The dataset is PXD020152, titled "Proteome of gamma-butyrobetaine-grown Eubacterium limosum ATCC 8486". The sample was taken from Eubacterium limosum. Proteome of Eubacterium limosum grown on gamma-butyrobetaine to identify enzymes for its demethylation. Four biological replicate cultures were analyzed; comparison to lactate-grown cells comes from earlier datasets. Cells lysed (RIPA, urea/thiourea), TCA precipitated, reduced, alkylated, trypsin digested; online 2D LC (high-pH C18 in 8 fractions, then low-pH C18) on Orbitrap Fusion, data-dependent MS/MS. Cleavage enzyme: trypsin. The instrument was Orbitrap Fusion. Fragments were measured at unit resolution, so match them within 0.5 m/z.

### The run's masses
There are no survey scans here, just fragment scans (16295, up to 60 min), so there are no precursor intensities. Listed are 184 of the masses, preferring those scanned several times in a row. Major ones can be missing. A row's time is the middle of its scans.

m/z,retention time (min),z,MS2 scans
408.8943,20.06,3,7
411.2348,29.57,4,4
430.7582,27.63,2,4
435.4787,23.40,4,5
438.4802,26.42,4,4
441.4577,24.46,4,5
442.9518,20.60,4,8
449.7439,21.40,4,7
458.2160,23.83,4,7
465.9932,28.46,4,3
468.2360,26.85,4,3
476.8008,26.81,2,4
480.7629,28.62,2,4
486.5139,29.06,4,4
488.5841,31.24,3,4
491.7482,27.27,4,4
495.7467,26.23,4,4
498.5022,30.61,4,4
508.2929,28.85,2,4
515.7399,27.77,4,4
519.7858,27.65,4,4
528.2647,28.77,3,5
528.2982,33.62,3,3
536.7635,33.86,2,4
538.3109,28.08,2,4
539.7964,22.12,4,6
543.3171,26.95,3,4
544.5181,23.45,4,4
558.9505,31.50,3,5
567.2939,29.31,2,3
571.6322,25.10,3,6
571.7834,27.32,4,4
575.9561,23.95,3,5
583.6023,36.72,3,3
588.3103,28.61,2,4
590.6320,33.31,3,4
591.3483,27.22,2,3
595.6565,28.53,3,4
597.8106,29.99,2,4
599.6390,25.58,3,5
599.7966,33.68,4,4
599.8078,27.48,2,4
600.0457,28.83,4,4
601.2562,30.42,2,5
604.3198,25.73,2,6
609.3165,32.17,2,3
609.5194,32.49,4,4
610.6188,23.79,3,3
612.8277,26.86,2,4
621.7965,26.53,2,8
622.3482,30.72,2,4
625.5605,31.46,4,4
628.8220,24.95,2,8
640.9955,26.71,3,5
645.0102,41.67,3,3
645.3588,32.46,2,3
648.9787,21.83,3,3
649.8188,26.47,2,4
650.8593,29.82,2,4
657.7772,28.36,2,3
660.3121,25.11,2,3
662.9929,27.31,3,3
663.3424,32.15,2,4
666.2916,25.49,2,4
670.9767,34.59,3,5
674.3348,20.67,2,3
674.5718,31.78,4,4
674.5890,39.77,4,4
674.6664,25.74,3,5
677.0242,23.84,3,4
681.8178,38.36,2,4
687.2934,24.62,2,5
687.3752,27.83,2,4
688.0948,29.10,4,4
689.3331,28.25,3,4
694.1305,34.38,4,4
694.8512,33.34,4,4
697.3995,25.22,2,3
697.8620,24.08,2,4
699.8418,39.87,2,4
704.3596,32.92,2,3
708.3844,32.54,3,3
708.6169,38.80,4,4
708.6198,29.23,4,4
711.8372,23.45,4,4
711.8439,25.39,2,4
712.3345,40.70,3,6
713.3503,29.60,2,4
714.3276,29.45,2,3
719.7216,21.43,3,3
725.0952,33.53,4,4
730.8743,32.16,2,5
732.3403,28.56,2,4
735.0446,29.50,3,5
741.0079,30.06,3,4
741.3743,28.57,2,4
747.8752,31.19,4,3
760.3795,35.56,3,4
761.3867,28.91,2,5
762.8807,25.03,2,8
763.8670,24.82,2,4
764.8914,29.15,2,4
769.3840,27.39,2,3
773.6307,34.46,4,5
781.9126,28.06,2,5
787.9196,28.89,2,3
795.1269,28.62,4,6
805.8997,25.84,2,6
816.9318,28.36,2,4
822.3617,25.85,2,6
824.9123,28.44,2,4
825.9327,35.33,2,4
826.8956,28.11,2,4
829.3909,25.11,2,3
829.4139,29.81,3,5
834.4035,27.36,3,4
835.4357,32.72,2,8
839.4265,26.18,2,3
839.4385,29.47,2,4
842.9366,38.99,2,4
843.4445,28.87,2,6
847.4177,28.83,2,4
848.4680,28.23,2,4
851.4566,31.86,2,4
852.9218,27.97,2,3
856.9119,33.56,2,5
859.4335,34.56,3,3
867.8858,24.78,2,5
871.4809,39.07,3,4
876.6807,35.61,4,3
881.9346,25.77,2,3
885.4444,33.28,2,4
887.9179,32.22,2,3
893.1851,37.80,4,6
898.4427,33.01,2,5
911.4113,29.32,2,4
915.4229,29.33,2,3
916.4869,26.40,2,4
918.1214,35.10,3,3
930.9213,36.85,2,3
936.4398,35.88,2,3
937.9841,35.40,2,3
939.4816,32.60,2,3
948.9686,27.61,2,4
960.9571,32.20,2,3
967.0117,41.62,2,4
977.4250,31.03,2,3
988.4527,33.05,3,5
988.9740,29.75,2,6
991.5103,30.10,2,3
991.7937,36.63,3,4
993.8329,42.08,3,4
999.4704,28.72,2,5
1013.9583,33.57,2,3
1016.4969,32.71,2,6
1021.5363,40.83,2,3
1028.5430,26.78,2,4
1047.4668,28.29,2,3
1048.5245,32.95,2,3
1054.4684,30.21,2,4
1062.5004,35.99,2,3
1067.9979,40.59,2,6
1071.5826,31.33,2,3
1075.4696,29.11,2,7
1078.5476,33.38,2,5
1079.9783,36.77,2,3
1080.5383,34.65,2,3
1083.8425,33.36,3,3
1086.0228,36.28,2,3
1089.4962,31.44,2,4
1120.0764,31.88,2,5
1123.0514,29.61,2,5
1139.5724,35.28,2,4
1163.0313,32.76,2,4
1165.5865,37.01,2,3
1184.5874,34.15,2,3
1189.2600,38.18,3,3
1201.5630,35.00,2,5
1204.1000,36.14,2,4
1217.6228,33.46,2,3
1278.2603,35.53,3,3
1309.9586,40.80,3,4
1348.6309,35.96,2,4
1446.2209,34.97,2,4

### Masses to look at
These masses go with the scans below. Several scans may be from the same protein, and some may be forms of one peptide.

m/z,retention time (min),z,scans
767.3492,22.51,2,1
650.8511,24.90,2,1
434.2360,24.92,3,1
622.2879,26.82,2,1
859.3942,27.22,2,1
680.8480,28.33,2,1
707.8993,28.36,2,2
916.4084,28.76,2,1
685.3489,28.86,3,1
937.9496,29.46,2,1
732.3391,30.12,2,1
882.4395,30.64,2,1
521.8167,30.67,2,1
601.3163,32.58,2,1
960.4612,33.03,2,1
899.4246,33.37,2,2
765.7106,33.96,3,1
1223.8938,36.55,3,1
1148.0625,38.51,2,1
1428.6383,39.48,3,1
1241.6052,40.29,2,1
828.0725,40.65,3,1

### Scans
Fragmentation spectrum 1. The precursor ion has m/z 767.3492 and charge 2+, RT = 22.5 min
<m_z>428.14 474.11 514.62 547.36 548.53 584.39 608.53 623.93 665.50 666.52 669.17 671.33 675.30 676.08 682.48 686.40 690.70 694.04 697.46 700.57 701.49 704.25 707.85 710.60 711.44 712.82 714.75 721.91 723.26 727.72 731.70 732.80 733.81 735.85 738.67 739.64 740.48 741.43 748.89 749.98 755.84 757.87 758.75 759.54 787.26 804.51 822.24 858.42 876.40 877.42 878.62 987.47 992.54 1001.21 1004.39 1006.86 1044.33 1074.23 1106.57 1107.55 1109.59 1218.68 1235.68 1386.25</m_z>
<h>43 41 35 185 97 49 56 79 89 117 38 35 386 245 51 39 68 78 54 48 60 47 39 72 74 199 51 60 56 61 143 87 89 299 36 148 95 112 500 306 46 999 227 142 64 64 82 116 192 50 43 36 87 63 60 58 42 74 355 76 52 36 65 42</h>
Top hit: no peptide assigned

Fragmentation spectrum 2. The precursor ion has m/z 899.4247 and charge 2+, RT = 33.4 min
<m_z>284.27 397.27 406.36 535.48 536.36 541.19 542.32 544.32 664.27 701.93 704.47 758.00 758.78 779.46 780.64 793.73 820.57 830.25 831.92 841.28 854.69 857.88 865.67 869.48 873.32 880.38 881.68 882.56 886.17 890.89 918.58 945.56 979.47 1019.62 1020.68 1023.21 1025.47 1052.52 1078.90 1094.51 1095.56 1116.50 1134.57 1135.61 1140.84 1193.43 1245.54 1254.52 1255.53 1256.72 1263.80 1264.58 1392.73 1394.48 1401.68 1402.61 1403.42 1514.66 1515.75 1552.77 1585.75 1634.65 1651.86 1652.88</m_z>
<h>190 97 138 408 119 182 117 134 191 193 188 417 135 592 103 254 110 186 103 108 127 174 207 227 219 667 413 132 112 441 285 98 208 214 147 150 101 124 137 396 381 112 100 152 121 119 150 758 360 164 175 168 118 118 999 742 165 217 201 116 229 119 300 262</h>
Top hit: VLAIFC[Carbamidomethyl]DVTDEEC[Carbamidomethyl]VK (confidence 99%)
Labelled peaks: 406.36 (y3), 535.48 (y4), 664.27 (y5), 779.46 (y6), 880.38 (y7), 979.47 (y8), 1094.51 (y9), 1254.52 (y10), 1401.68 (y11), 1514.66 (y12), 758.00 (y12++), 1585.75 (y13), 284.27 (b3), 397.27 (b4), 544.32 (b5), 704.47 (b6), 918.58 (b8), 1019.62 (b9), 1134.57 (b10), 1263.80 (b11), 1392.73 (b12), 1552.77 (b13), 1651.86 (b14), 890.89 (parent-H2O++), 536.36 (y4 iso1), 780.64 (y6 iso1), 1020.68 (b9 iso1), 1255.53 (y10 iso1), 1402.61 (y11 iso1), 1515.75 (y12 iso1), 1652.88 (b14 iso1)

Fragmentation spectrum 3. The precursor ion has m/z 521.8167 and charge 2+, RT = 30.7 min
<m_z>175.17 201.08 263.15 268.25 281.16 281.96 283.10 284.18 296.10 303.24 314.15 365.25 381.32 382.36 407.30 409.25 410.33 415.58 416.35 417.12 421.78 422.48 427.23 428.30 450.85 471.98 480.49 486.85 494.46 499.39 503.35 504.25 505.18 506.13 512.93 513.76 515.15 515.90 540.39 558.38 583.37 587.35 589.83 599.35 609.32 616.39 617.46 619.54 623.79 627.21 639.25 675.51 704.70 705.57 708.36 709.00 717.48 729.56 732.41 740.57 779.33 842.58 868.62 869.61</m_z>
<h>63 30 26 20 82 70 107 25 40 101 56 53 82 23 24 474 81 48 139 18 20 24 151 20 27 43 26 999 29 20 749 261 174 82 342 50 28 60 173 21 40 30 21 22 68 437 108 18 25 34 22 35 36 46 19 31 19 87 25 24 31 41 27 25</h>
Top hit: EALLLSLQR (confidence 99%)
Labelled peaks: 175.17 (y1), 303.24 (y2), 416.35 (y3), 503.35 (y4), 616.39 (y5), 729.56 (y6), 365.25 (y6++), 842.58 (y7), 201.08 (b2), 314.15 (b3), 427.23 (b4), 540.39 (b5), 740.57 (b7), 868.62 (b8), 409.25 (b4-H2O), 609.32 (b6-H2O), 512.93 (parent-H2O++), 410.33 (b4-H2O iso1), 428.30 (b4 iso1), 504.25 (y4 iso1), 617.46 (y5 iso1)

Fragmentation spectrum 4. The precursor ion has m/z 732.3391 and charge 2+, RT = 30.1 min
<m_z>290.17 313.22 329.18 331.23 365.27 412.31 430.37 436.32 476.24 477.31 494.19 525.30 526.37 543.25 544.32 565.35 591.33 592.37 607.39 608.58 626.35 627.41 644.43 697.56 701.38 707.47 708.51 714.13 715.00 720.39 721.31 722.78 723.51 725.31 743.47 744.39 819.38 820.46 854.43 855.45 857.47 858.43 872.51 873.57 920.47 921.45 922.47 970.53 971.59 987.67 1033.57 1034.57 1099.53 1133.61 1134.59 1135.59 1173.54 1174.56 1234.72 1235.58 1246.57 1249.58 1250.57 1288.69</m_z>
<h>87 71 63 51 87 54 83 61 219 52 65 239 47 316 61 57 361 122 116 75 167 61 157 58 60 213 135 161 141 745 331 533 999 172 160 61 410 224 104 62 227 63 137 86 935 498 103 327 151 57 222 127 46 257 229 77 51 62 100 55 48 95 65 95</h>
Top hit: GGVDTLTVEDWDR as its M+1 isotope (confidence 90%)
Labelled peaks: 290.17 (y2), 476.24 (y3), 591.33 (y4), 720.39 (y5), 819.38 (y6), 920.47 (y7), 1033.57 (y8), 1134.59 (y9), 1249.58 (y10), 329.18 (b4), 430.37 (b5), 543.25 (b6), 644.43 (b7), 743.47 (b8), 872.51 (b9), 987.67 (b10), 1173.54 (b11), 1288.69 (b12), 412.31 (b5-H2O), 525.30 (b6-H2O), 626.35 (b7-H2O), 854.43 (b9-H2O), 722.78 (parent-H2O++), 477.31 (y3 iso1), 526.37 (b6-H2O iso1), 544.32 (b6 iso1), 592.37 (y4 iso1), 721.31 (y5 iso1), 744.39 (b8 iso1), 820.46 (y6 iso1), 855.45 (b9-H2O iso1), 873.57 (b9 iso1), 921.45 (y7 iso1), 1034.57 (y8 iso1), 1135.59 (y9 iso1), 1250.57 (y10 iso1)

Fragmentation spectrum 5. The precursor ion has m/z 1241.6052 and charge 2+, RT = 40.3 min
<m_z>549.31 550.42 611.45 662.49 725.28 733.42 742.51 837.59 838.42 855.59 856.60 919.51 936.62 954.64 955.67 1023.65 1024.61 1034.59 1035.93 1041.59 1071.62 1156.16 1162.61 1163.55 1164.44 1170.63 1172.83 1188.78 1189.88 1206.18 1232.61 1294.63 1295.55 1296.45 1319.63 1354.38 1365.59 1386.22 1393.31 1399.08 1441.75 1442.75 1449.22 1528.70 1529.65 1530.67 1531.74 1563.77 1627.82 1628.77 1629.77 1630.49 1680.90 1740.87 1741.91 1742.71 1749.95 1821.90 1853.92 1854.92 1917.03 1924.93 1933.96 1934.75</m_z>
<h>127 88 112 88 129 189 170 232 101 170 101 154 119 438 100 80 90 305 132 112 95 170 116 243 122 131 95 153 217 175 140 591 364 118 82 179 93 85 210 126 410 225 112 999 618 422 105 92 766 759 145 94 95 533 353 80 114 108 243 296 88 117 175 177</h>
Top hit: TAEGQAALIVSFMEDDAALSDSIK (confidence 99%)
Labelled peaks: 549.31 (y5), 662.49 (y6), 733.42 (y7), 919.51 (y9), 1034.59 (y10), 1163.55 (y11), 1294.63 (y12), 1441.75 (y13), 1528.70 (y14), 1627.82 (y15), 1740.87 (y16), 1853.92 (y17), 1924.93 (y18), 742.51 (b8), 855.59 (b9), 954.64 (b10), 1041.59 (b11), 1188.78 (b12), 1319.63 (b13), 1563.77 (b15), 1749.95 (b17), 1933.96 (b19), 611.45 (b7-H2O), 837.59 (b9-H2O), 936.62 (b10-H2O), 1023.65 (b11-H2O), 1024.61 (b11-NH3), 1170.63 (b12-H2O), 1917.03 (b19-NH3), 1232.61 (parent-H2O++), 856.60 (b9 iso1), 955.67 (b10 iso1), 1164.44 (y11 iso1), 1295.55 (y12 iso1), 1442.75 (y13 iso1), 1529.65 (y14 iso1), 1628.77 (y15 iso1), 1741.91 (y16 iso1), 1854.92 (y17 iso1)

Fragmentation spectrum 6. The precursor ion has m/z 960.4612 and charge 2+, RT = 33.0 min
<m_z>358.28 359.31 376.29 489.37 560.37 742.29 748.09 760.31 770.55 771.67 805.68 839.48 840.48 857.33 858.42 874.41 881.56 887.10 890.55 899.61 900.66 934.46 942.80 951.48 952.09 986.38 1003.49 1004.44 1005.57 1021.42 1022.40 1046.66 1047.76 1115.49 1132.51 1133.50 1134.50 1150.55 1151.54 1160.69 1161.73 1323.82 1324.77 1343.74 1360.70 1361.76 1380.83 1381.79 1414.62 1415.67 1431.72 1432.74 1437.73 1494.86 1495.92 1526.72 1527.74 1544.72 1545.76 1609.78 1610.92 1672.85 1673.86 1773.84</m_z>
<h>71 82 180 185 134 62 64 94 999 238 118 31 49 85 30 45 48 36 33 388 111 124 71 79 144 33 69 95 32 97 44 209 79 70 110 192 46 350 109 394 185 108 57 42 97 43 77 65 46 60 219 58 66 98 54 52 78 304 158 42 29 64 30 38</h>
Top hit: FYDGGGYNFEPLAIQTK (confidence 99%)
Labelled peaks: 376.29 (y3), 489.37 (y4), 560.37 (y5), 770.55 (y7), 899.61 (y8), 1046.66 (y9), 1160.69 (y10), 1323.82 (y11), 1380.83 (y12), 1437.73 (y13), 1494.86 (y14), 748.09 (y14++), 1609.78 (y15), 805.68 (y15++), 887.10 (y16++), 760.31 (b7), 874.41 (b8), 1021.42 (b9), 1150.55 (b10), 1360.70 (b12), 1431.72 (b13), 1544.72 (b14), 1672.85 (b15), 1773.84 (b16), 358.28 (y3-H2O), 359.31 (y3-NH3), 881.56 (y8-H2O), 742.29 (b7-H2O), 857.33 (b8-NH3), 1003.49 (b9-H2O), 1004.44 (b9-NH3), 1132.51 (b10-H2O), 1133.50 (b10-NH3), 1343.74 (b12-NH3), 1414.62 (b13-NH3), 1526.72 (b14-H2O), 1527.74 (b14-NH3), 951.48 (parent-H2O++), 771.67 (y7 iso1), 858.42 (b8-NH3 iso1), 900.66 (y8 iso1), 1005.57 (b9-NH3 iso1), 1022.40 (b9 iso1), 1047.76 (y9 iso1), 1134.50 (b10-NH3 iso1), 1151.54 (b10 iso1), 1161.73 (y10 iso1), 1324.77 (y11 iso1), 1361.76 (b12 iso1), 1381.79 (y12 iso1), 1432.74 (b13 iso1), 1495.92 (y14 iso1), 1545.76 (b14 iso1), 1610.92 (y15 iso1), 1673.86 (b15 iso1)

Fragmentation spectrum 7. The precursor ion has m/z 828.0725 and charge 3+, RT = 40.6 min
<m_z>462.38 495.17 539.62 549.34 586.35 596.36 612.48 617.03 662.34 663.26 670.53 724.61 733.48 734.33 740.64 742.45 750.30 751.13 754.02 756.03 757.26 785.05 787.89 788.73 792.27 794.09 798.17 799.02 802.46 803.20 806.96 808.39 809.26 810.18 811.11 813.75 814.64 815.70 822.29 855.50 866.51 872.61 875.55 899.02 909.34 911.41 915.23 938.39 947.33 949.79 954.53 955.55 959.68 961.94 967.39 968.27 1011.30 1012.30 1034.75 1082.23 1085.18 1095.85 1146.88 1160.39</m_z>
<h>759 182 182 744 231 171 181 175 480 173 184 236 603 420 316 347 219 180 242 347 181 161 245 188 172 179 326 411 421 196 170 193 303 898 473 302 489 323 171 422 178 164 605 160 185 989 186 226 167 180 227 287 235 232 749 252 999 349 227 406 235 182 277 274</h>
The same neutral mass as scan 5, in a different charge state and at about the same time. The peaks in common include that scan's b8, b9, b10, y5, y6 and y7.
Top hit: TAEGQAALIVSFMEDDAALSDSIK (confidence 90%)
Labelled peaks: 462.38 (y4), 549.34 (y5), 662.34 (y6), 733.48 (y7), 814.64 (y15++), 742.45 (b8), 855.50 (b9), 954.53 (b10), 875.55 (b17++), 911.41 (b18++), 967.39 (b19++), 1011.30 (b20++), 866.51 (b17-H2O++), 822.29 (parent-H2O+++), 663.26 (y6 iso1)

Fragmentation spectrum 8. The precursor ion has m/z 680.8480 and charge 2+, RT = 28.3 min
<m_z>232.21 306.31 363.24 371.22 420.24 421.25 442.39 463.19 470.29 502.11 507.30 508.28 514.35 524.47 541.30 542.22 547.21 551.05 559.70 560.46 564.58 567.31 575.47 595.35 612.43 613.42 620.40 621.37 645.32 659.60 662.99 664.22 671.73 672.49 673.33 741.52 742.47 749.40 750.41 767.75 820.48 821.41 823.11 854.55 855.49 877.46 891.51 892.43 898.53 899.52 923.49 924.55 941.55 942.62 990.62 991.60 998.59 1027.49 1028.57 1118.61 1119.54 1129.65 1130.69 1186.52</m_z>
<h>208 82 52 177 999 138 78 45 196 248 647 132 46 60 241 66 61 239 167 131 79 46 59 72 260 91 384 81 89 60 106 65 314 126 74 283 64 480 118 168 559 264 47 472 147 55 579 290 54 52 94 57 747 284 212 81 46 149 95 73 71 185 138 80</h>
Top hit: LEQVAAEISGMGR (confidence 99%)
Labelled peaks: 232.21 (y2), 363.24 (y3), 420.24 (y4), 507.30 (y5), 620.40 (y6), 749.40 (y7), 820.48 (y8), 891.51 (y9), 990.62 (y10), 1118.61 (y11), 371.22 (b3), 470.29 (b4), 541.30 (b5), 612.43 (b6), 741.52 (b7), 854.55 (b8), 941.55 (b9), 998.59 (b10), 1129.65 (b11), 1186.52 (b12), 524.47 (b5-NH3), 595.35 (b6-NH3), 923.49 (b9-H2O), 442.39 (a4), 671.73 (parent-H2O++), 421.25 (y4 iso1), 508.28 (y5 iso1), 542.22 (b5 iso1), 613.42 (b6 iso1), 621.37 (y6 iso1), 742.47 (b7 iso1), 750.41 (y7 iso1), 821.41 (y8 iso1), 855.49 (b8 iso1), 892.43 (y9 iso1), 942.62 (b9 iso1), 991.60 (y10 iso1), 1130.69 (b11 iso1)

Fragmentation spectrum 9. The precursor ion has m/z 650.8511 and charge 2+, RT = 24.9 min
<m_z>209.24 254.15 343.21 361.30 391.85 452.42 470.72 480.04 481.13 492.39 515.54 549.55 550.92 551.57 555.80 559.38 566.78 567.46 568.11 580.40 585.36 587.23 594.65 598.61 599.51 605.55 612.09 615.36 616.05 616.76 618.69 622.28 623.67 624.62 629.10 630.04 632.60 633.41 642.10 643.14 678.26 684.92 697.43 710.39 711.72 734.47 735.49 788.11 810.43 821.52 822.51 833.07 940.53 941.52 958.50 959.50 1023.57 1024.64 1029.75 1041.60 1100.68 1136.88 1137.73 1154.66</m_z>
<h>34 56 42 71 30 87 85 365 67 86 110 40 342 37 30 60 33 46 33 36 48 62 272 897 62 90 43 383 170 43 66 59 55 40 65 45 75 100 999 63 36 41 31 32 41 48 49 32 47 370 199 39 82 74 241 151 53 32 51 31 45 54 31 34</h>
Top hit: LSAAHSEIMTLK (confidence 99%)
Labelled peaks: 361.30 (y3), 492.39 (y4), 605.55 (y5), 734.47 (y6), 821.52 (y7), 958.50 (y8), 480.04 (y8++), 515.54 (y9++), 1100.68 (y10), 550.92 (y10++), 594.65 (y11++), 343.21 (b4), 567.46 (b6), 940.53 (b9), 1041.60 (b10), 1154.66 (b11), 254.15 (b3-H2O), 1023.57 (b10-H2O), 452.42 (a5), 470.72 (b9++ or y8-H2O++), 642.10 (parent-H2O++), 822.51 (y7 iso1), 959.50 (y8 iso1), 1024.64 (b10-H2O iso1)

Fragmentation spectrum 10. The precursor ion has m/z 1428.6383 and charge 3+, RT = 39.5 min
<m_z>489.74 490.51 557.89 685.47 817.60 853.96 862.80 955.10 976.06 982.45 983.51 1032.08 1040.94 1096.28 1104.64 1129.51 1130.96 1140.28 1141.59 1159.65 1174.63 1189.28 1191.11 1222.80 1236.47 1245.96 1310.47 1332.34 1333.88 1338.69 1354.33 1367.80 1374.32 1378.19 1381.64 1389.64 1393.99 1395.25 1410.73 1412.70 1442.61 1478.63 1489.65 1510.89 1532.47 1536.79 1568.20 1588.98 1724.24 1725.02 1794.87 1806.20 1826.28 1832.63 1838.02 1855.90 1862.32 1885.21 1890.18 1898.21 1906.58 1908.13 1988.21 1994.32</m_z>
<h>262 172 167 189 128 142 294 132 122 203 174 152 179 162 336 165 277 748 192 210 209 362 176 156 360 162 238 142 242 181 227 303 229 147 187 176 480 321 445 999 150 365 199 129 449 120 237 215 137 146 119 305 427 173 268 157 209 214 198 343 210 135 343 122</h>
Top hit: NALSEDASSDAC[Carbamidomethyl]DEAQELVAQLENPDTQTDMN[Deamidated]FAISQVR (confidence 60%) or NALSEDASSDAC[Carbamidomethyl]DEAQELVAQLENPDTQ[Deamidated]TDMNFAISQVR (confidence 15%)
Labelled peaks (first sequence): 1410.73 (y12), 862.80 (y15++), 1838.02 (y16), 1040.94 (y18++), 1104.64 (y19++), 1140.28 (y20++), 1532.47 (y27++), 1536.79 (b15), 1159.65 (b22++), 1806.20 (b33++), 1898.21 (b35++), 1378.19 (b26-H2O++)

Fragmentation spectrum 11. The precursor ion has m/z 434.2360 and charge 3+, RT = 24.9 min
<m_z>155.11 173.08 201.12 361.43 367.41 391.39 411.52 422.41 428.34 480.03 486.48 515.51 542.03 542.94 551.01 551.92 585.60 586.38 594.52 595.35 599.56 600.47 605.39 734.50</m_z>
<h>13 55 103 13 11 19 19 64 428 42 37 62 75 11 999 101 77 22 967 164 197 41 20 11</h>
Same neutral mass as scan 9, in a different charge state and at about the same time. Recurring here: scan 9's y5, y6, y9++, y10++ and y11++.
Top hit: LSAAHSEIMTLK (confidence 99%)
Labelled peaks: 605.39 (y5), 734.50 (y6), 515.51 (y9++), 551.01 (y10++), 594.52 (y11++), 201.12 (b2), 542.03 (y10-H2O++), 173.08 (a2), 428.34 (parent-H2O+++)

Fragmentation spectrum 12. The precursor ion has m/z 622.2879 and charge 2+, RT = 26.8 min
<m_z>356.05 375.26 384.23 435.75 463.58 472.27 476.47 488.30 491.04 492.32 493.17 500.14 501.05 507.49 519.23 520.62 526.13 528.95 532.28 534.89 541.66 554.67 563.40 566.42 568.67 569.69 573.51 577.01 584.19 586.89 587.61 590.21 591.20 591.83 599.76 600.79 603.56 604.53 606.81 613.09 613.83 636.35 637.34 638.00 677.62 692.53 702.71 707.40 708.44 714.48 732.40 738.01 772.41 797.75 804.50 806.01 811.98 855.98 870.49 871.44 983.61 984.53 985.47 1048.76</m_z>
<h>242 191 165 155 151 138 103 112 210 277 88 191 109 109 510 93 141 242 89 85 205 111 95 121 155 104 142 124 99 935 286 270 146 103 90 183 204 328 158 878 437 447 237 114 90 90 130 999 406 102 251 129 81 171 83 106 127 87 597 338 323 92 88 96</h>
Top hit: QDMTVYMDLK (confidence 90%)
Labelled peaks: 375.26 (y3 or b3), 613.09 (parent-H2O++)

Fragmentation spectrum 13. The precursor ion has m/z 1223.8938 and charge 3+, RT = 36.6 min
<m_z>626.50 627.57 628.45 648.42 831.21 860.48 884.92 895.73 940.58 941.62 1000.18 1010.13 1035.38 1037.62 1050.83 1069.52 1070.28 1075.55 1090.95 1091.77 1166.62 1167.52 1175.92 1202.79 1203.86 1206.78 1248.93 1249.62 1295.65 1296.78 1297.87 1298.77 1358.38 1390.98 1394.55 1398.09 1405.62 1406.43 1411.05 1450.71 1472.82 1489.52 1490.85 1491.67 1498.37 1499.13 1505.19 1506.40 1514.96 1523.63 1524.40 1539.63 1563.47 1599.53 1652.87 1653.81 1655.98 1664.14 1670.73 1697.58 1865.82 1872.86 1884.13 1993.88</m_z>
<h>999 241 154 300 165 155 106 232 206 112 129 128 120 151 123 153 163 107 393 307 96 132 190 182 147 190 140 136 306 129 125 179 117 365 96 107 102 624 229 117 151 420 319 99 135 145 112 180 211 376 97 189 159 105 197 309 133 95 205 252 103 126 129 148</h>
Top hit: MESVENAVSQVTDVYDLEYSDPEEGEQPPTALK (confidence 90%)
Labelled peaks: 626.50 (y6), 940.58 (y9), 1069.52 (y10), 1295.65 (y12), 648.42 (y12++), 831.21 (y15++), 895.73 (y16++), 1090.95 (y19++), 1248.93 (y22++), 1405.62 (y25++), 1490.85 (y27++), 860.48 (b8), 1075.55 (b10), 1390.98 (b13), 1489.52 (b14), 1652.87 (b15), 1394.55 (b25++), 1472.82 (b14-NH3), 627.57 (y6 iso1), 941.62 (y9 iso1), 1296.78 (y12 iso1)

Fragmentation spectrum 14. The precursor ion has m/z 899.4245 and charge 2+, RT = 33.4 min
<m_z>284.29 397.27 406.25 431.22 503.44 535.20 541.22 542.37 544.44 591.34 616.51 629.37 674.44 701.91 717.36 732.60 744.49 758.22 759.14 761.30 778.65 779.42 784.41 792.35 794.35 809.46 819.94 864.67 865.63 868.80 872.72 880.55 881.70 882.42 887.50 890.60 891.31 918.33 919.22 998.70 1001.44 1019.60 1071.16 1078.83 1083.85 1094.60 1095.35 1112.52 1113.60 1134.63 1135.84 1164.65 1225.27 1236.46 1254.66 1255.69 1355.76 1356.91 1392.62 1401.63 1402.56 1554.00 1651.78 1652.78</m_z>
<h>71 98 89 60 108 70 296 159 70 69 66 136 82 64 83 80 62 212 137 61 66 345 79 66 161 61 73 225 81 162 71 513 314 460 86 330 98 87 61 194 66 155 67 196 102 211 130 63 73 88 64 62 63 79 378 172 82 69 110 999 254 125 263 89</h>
The same precursor as scan 2 and at about the same time. Shared peaks include that scan's y3, y4, y6, y7, y9, y10, y11 and y12++.
Top hit: VLAIFC[Carbamidomethyl]DVTDEEC[Carbamidomethyl]VK (confidence 99%)
Labelled peaks: 406.25 (y3), 535.20 (y4), 779.42 (y6), 880.55 (y7), 1094.60 (y9), 1254.66 (y10), 1401.63 (y11), 758.22 (y12++), 284.29 (b3), 397.27 (b4), 544.44 (b5), 1019.60 (b9), 1134.63 (b10), 1392.62 (b12), 1651.78 (b14), 761.30 (y6-H2O), 1236.46 (y10-H2O), 784.41 (y13-H2O++), 890.60 (parent-H2O++), 891.31 (parent-NH3++), 881.70 (y7 iso1), 1255.69 (y10 iso1), 1402.56 (y11 iso1), 1652.78 (b14 iso1)

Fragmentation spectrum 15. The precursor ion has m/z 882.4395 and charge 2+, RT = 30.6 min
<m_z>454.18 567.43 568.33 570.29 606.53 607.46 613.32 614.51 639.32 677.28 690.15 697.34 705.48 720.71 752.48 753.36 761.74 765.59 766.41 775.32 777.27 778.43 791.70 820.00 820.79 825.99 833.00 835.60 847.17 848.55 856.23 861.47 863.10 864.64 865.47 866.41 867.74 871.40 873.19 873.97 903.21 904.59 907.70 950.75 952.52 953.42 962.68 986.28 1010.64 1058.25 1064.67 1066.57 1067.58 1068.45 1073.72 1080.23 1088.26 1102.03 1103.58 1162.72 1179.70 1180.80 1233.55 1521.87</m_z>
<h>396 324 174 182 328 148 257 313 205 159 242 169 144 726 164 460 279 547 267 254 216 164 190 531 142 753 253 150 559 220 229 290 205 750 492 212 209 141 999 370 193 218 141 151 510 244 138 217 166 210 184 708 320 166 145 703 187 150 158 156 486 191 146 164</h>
Top hit: QINDLLNAQFTDGSAR as its M+1 isotope (confidence 85%)
Labelled peaks: 606.53 (y6), 753.36 (y7), 952.52 (y9), 1066.57 (y10), 1179.70 (y11), 1521.87 (y14), 761.74 (y14++), 697.34 (b6), 1010.64 (b9), 454.18 (b4-NH3), 567.43 (b5-NH3), 873.19 (parent-H2O++), 607.46 (y6 iso1), 953.42 (y9 iso1), 1067.58 (y10 iso1), 1180.80 (y11 iso1)

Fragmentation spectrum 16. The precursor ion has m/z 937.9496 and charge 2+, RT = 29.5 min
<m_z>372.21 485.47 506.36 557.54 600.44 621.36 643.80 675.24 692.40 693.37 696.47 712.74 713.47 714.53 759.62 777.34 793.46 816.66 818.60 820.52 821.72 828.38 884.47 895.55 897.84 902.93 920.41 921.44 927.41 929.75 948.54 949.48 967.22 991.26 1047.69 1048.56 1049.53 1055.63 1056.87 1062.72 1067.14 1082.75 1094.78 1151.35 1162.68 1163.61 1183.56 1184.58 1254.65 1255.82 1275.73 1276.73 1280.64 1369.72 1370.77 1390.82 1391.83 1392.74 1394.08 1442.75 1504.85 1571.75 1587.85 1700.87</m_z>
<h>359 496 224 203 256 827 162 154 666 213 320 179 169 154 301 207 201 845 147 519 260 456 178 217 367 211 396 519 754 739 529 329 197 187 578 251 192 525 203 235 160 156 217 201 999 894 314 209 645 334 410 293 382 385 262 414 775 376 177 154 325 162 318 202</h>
Top hit: NEQIDLDVQQADAM[Oxidation]LR (confidence 99%)
Labelled peaks: 506.36 (y4), 621.36 (y5), 692.40 (y6), 820.52 (y7), 948.54 (y8), 1047.69 (y9), 1162.68 (y10), 1275.73 (y11), 1390.82 (y12), 816.66 (y14++), 372.21 (b3), 485.47 (b4), 600.44 (b5), 713.47 (b6), 828.38 (b7), 927.41 (b8), 1055.63 (b9), 1183.56 (b10), 1254.65 (b11), 1369.72 (b12), 1587.85 (b14), 1700.87 (b15), 693.37 (y6 iso1), 949.48 (y8 iso1), 1048.56 (y9 iso1), 1163.61 (y10 iso1), 1184.58 (b10 iso1), 1255.82 (b11 iso1), 1276.73 (y11 iso1), 1370.77 (b12 iso1)

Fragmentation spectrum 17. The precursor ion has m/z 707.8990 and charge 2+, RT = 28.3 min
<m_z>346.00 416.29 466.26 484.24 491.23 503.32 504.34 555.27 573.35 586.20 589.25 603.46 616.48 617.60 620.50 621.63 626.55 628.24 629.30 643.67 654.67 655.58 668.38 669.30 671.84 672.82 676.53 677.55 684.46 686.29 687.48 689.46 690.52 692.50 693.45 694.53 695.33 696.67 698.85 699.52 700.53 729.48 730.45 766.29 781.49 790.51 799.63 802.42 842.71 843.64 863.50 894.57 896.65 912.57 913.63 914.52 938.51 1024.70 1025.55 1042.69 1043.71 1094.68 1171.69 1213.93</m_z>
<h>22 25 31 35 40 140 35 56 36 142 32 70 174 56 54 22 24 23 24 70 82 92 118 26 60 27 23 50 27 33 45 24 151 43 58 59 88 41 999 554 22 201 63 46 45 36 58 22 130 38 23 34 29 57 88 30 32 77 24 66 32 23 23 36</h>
Against scan 3, the neutral mass is about 372.16 Da heavier. Recurring here: that scan's y3, y4, y5, y6 and y7. Shifted by that mass: scan 3's b2 to 573.35 (b5 here), b5 to 912.57 (b8 here).
Top hit: EDKEALLLSLQR (confidence 99%)
Labelled peaks: 416.29 (y3), 503.32 (y4), 616.48 (y5), 729.48 (y6), 842.71 (y7), 913.63 (y8), 1042.69 (y9), 586.20 (y10++), 573.35 (b5), 912.57 (b8), 896.65 (y8-NH3), 1024.70 (y9-H2O), 484.24 (b4-H2O), 555.27 (b5-H2O), 668.38 (b6-H2O), 781.49 (b7-H2O), 894.57 (b8-H2O), 1094.68 (b10-H2O), 698.85 (parent-H2O++), 504.34 (y4 iso1), 617.60 (y5 iso1), 730.45 (y6 iso1), 843.64 (y7 iso1), 914.52 (y8 iso1), 1025.55 (y9-H2O iso1), 1043.71 (y9 iso1)

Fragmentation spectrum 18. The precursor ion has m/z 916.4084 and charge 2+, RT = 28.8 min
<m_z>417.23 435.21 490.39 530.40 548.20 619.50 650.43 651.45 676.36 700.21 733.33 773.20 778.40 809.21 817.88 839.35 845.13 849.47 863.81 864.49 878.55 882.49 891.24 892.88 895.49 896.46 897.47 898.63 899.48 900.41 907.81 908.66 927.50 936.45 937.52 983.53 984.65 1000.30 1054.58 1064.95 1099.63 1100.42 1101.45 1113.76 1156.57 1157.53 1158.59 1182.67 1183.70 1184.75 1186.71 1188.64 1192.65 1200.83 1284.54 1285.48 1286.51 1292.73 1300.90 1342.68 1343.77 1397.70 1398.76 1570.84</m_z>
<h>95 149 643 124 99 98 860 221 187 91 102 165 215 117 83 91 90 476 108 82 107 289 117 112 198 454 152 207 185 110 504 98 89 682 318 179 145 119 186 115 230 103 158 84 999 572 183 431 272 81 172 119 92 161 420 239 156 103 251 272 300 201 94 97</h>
Top hit: SEAFLQGYSAQC[Carbamidomethyl]PMSR (confidence 99%)
Labelled peaks: 490.39 (y4), 650.43 (y5), 778.40 (y6), 849.47 (y7), 936.45 (y8), 1099.63 (y9), 1156.57 (y10), 1284.54 (y11), 1397.70 (y12), 773.20 (y13++), 435.21 (b4), 676.36 (b6), 733.33 (b7), 896.46 (b8), 983.53 (b9), 1054.58 (b10), 1182.67 (b11), 1342.68 (b12), 1570.84 (b14), 417.23 (b4-H2O), 530.40 (b5-H2O), 878.55 (b8-H2O), 907.81 (parent-H2O++), 651.45 (y5 iso1), 897.47 (b8 iso1), 937.52 (y8 iso1), 1157.53 (y10 iso1), 1183.70 (b11 iso1), 1285.48 (y11 iso1), 1398.76 (y12 iso1)

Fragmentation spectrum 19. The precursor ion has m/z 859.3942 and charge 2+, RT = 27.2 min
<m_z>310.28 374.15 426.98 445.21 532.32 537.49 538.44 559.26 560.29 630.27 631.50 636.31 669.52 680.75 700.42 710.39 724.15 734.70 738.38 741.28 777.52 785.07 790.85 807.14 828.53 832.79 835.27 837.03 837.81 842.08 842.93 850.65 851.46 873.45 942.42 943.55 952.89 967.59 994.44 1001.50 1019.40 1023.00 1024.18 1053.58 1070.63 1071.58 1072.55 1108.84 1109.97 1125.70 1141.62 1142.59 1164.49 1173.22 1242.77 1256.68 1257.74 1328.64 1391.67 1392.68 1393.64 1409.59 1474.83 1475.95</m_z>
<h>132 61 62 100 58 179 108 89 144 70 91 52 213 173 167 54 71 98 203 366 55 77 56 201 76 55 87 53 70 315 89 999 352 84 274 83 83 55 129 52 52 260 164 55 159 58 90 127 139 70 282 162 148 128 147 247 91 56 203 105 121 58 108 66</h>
Top hit: QDFADAQNQYNIYK (confidence 99%)
Labelled peaks: 310.28 (y2), 537.49 (y4), 700.42 (y5), 828.53 (y6), 942.42 (y7), 1070.63 (y8), 1141.62 (y9), 1256.68 (y10), 1474.83 (y12), 1053.58 (y8-NH3), 374.15 (b3-NH3), 445.21 (b4-NH3), 559.26 (b5-H2O), 560.29 (b5-NH3), 630.27 (b6-H2O), 873.45 (b8-NH3), 1001.50 (b9-NH3), 1164.49 (b10-NH3), 1391.67 (b12-NH3), 850.65 (parent-H2O++), 943.55 (y7 iso1), 1071.58 (y8 iso1), 1142.59 (y9 iso1), 1257.74 (y10 iso1), 1392.68 (b12-NH3 iso1), 1475.95 (y12 iso1)

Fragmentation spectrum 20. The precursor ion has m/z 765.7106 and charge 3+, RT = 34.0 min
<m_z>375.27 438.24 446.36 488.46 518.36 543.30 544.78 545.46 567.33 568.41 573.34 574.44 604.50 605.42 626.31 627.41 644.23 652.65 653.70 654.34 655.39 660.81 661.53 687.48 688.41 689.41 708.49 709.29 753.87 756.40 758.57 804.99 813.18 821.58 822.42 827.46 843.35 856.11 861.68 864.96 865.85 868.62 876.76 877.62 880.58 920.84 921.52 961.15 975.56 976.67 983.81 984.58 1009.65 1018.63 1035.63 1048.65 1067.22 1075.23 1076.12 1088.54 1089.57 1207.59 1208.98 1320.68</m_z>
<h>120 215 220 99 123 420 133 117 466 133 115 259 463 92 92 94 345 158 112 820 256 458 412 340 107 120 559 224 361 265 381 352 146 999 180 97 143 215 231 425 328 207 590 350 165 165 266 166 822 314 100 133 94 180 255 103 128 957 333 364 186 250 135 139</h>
Top hit: QMAELAGSQQELELLSEQYK (confidence 90%)
Labelled peaks: 438.24 (y3), 567.33 (y4), 654.34 (y5), 880.58 (y7), 1009.65 (y8), 1018.63 (y18++), 573.34 (b5), 708.49 (b13++), 821.58 (b15++), 864.96 (b16++), 1075.23 (b19++), 856.11 (b16-H2O++), 984.58 (b18-H2O++), 626.31 (y10++ or b6-H2O), 644.23 (b6 or b12++), 568.41 (y4 iso1), 655.39 (y5 iso1)

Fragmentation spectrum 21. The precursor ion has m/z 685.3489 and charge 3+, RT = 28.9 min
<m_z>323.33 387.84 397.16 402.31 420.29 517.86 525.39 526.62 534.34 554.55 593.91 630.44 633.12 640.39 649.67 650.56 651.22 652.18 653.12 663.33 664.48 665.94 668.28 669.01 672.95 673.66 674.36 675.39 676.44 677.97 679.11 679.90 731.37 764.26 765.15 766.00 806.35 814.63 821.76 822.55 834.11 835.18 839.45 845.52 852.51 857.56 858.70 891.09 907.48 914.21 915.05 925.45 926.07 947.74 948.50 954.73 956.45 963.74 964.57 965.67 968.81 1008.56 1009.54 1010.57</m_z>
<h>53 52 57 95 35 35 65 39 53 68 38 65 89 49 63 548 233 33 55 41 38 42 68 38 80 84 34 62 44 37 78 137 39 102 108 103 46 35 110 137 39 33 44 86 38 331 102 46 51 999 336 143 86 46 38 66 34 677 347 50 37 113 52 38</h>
Top hit: KVLAIFC[Carbamidomethyl]DVTDEEC[Carbamidomethyl]VKK (confidence 99%)
Labelled peaks: 534.34 (y4), 663.33 (y5), 907.48 (y7), 1008.56 (y8), 765.15 (y12++), 821.76 (y13++), 857.56 (y14++), 914.21 (y15++), 963.74 (y16++), 525.39 (b5), 1009.54 (y8 iso1)

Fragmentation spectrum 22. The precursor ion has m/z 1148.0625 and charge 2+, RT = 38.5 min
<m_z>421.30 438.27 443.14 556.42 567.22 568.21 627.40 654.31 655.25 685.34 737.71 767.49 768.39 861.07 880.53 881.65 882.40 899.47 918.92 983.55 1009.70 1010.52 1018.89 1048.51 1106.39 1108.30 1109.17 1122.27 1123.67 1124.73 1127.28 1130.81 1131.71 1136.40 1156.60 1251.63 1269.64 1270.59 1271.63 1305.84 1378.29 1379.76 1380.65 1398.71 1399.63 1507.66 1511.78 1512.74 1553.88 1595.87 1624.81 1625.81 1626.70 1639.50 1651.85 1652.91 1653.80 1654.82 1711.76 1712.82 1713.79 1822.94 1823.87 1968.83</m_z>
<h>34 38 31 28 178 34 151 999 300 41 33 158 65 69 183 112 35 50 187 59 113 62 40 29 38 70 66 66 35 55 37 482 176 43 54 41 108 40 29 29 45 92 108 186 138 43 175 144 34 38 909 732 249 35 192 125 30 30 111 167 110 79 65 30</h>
Same neutral mass as scan 20, at another charge, but 5 min later. Recurring here: scan 20's y3, y4, y5, y7, y8 and y18++.
Top hit: QMAELAGSQQELELLSEQYK (confidence 99%)
Labelled peaks: 438.27 (y3), 567.22 (y4), 654.31 (y5), 767.49 (y6), 880.53 (y7), 1009.70 (y8), 1251.63 (y10), 1379.76 (y11), 1507.66 (y12), 1651.85 (y14), 918.92 (y16++), 1018.89 (y18++), 421.30 (y3-NH3), 443.14 (b4-NH3), 556.42 (b5-NH3), 627.40 (b6-NH3), 899.47 (b9-NH3), 1156.60 (b11-NH3), 1269.64 (b12-NH3), 1398.71 (b13-NH3), 1511.78 (b14-NH3), 1624.81 (b15-NH3), 1711.76 (b16-NH3), 1968.83 (b18-NH3), 568.21 (y4 iso1), 655.25 (y5 iso1), 768.39 (y6 iso1), 881.65 (y7 iso1), 1010.52 (y8 iso1), 1270.59 (b12-NH3 iso1), 1399.63 (b13-NH3 iso1), 1512.74 (b14-NH3 iso1), 1625.81 (b15-NH3 iso1), 1652.91 (y14 iso1)

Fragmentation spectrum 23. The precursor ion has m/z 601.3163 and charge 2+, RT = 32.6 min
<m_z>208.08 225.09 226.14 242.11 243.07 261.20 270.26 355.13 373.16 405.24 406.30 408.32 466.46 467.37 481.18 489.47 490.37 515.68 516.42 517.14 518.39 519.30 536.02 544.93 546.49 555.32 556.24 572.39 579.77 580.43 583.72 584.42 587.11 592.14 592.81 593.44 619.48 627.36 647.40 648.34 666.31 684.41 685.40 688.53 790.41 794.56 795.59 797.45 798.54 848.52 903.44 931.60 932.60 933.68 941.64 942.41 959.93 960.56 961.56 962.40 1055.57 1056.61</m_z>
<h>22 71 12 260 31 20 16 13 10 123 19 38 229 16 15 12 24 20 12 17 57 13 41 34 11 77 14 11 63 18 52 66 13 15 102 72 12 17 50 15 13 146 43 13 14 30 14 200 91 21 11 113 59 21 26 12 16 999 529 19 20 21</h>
Top hit: LQYIEFFNK (confidence 99%)
Labelled peaks: 261.20 (y2), 408.32 (y3), 555.32 (y4), 684.41 (y5), 797.45 (y6), 960.56 (y7), 544.93 (y8++), 242.11 (b2), 405.24 (b3), 518.39 (b4), 647.40 (b5), 794.56 (b6), 941.64 (b7), 1055.57 (b8), 225.09 (b2-NH3), 490.37 (a4), 406.30 (b3 iso1), 519.30 (b4 iso1), 556.24 (y4 iso1), 648.34 (b5 iso1), 685.40 (y5 iso1), 795.59 (b6 iso1), 798.54 (y6 iso1), 961.56 (y7 iso1)

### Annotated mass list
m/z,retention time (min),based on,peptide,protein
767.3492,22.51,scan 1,unknown,-
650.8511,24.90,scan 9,LSAAHSEIMTLK,MFS transporter (A0AAC9QWU7)
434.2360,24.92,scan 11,LSAAHSEIMTLK,MFS transporter (A0AAC9QWU7)
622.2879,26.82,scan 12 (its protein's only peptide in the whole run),QDMTVYMDLK,Sugar ABC transporter (A0AAC9QW14) (rests on one peptide)
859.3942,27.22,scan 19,QDFADAQNQYNIYK,Uncharacterized protein (A0ABT5UTR7)
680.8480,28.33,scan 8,LEQVAAEISGMGR,Short-chain dehydrogenase (A0AAC9QS43)
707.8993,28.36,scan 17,EDKEALLLSLQR,MFS transporter (A0AAC9QWU7)
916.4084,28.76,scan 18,SEAFLQGYSAQC[Carbamidomethyl]PMSR,Short-chain dehydrogenase (A0AAC9QS43)
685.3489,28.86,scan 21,KVLAIFC[Carbamidomethyl]DVTDEEC[Carbamidomethyl]VKK,Short-chain dehydrogenase (A0AAC9QS43)
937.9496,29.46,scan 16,NEQIDLDVQQADAM[Oxidation]LR,MFS transporter (A0AAC9QWU7)
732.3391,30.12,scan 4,GGVDTLTVEDWDR as its M+1 isotope,Short-chain dehydrogenase (A0AAC9QS43)
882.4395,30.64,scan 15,QINDLLNAQFTDGSAR as its M+1 isotope,Uncharacterized protein (A0ABT5UTR7)
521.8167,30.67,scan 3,EALLLSLQR,MFS transporter (A0AAC9QWU7)
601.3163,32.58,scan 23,LQYIEFFNK,MFS transporter (A0AAC9QWU7)
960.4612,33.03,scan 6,FYDGGGYNFEPLAIQTK,MFS transporter (A0AAC9QWU7)
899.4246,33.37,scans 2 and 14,VLAIFC[Carbamidomethyl]DVTDEEC[Carbamidomethyl]VK,Short-chain dehydrogenase (A0AAC9QS43)
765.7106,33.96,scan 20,QMAELAGSQQELELLSEQYK,MFS transporter (A0AAC9QWU7)
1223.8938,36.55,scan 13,MESVENAVSQVTDVYDLEYSDPEEGEQPPTALK,MFS transporter (A0AAC9QWU7)
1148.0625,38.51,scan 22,QMAELAGSQQELELLSEQYK,MFS transporter (A0AAC9QWU7)
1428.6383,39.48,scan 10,NALSEDASSDAC[Carbamidomethyl]DEAQELVAQLENPDTQTDMN[Deamidated]FAISQVR (uncertain),"Uncharacterized protein (A0ABT5UTR7), if the peptide is right"
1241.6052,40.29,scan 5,TAEGQAALIVSFMEDDAALSDSIK,MFS transporter (A0AAC9QWU7)
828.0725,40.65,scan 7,TAEGQAALIVSFMEDDAALSDSIK,MFS transporter (A0AAC9QWU7)

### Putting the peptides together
- Scans 2, 4, 8, 14, 18 and 21: 5 peptides of Short-chain dehydrogenase (B2M23_04620, A0AAC9QS43). These scans cover residues 43-72, 97-109 and 204-219 of its 255 residues.
- Scans 3, 5, 6, 7, 9, 11, 13, 16, 17, 20, 22 and 23: 9 peptides of MFS transporter (B2M23_17645, A0AAC9QWU7). These scans cover residues 15-26, 45-60, 104-115, 172-195, 235-254, 282-314 and 588-613 of its 624 residues.
- Scans 15 and 19: 2 peptides of Uncharacterized protein (PTZ04_13840, A0ABT5UTR7). These scans cover residues 156-185 of its 286 residues. Scan 10 may belong here too.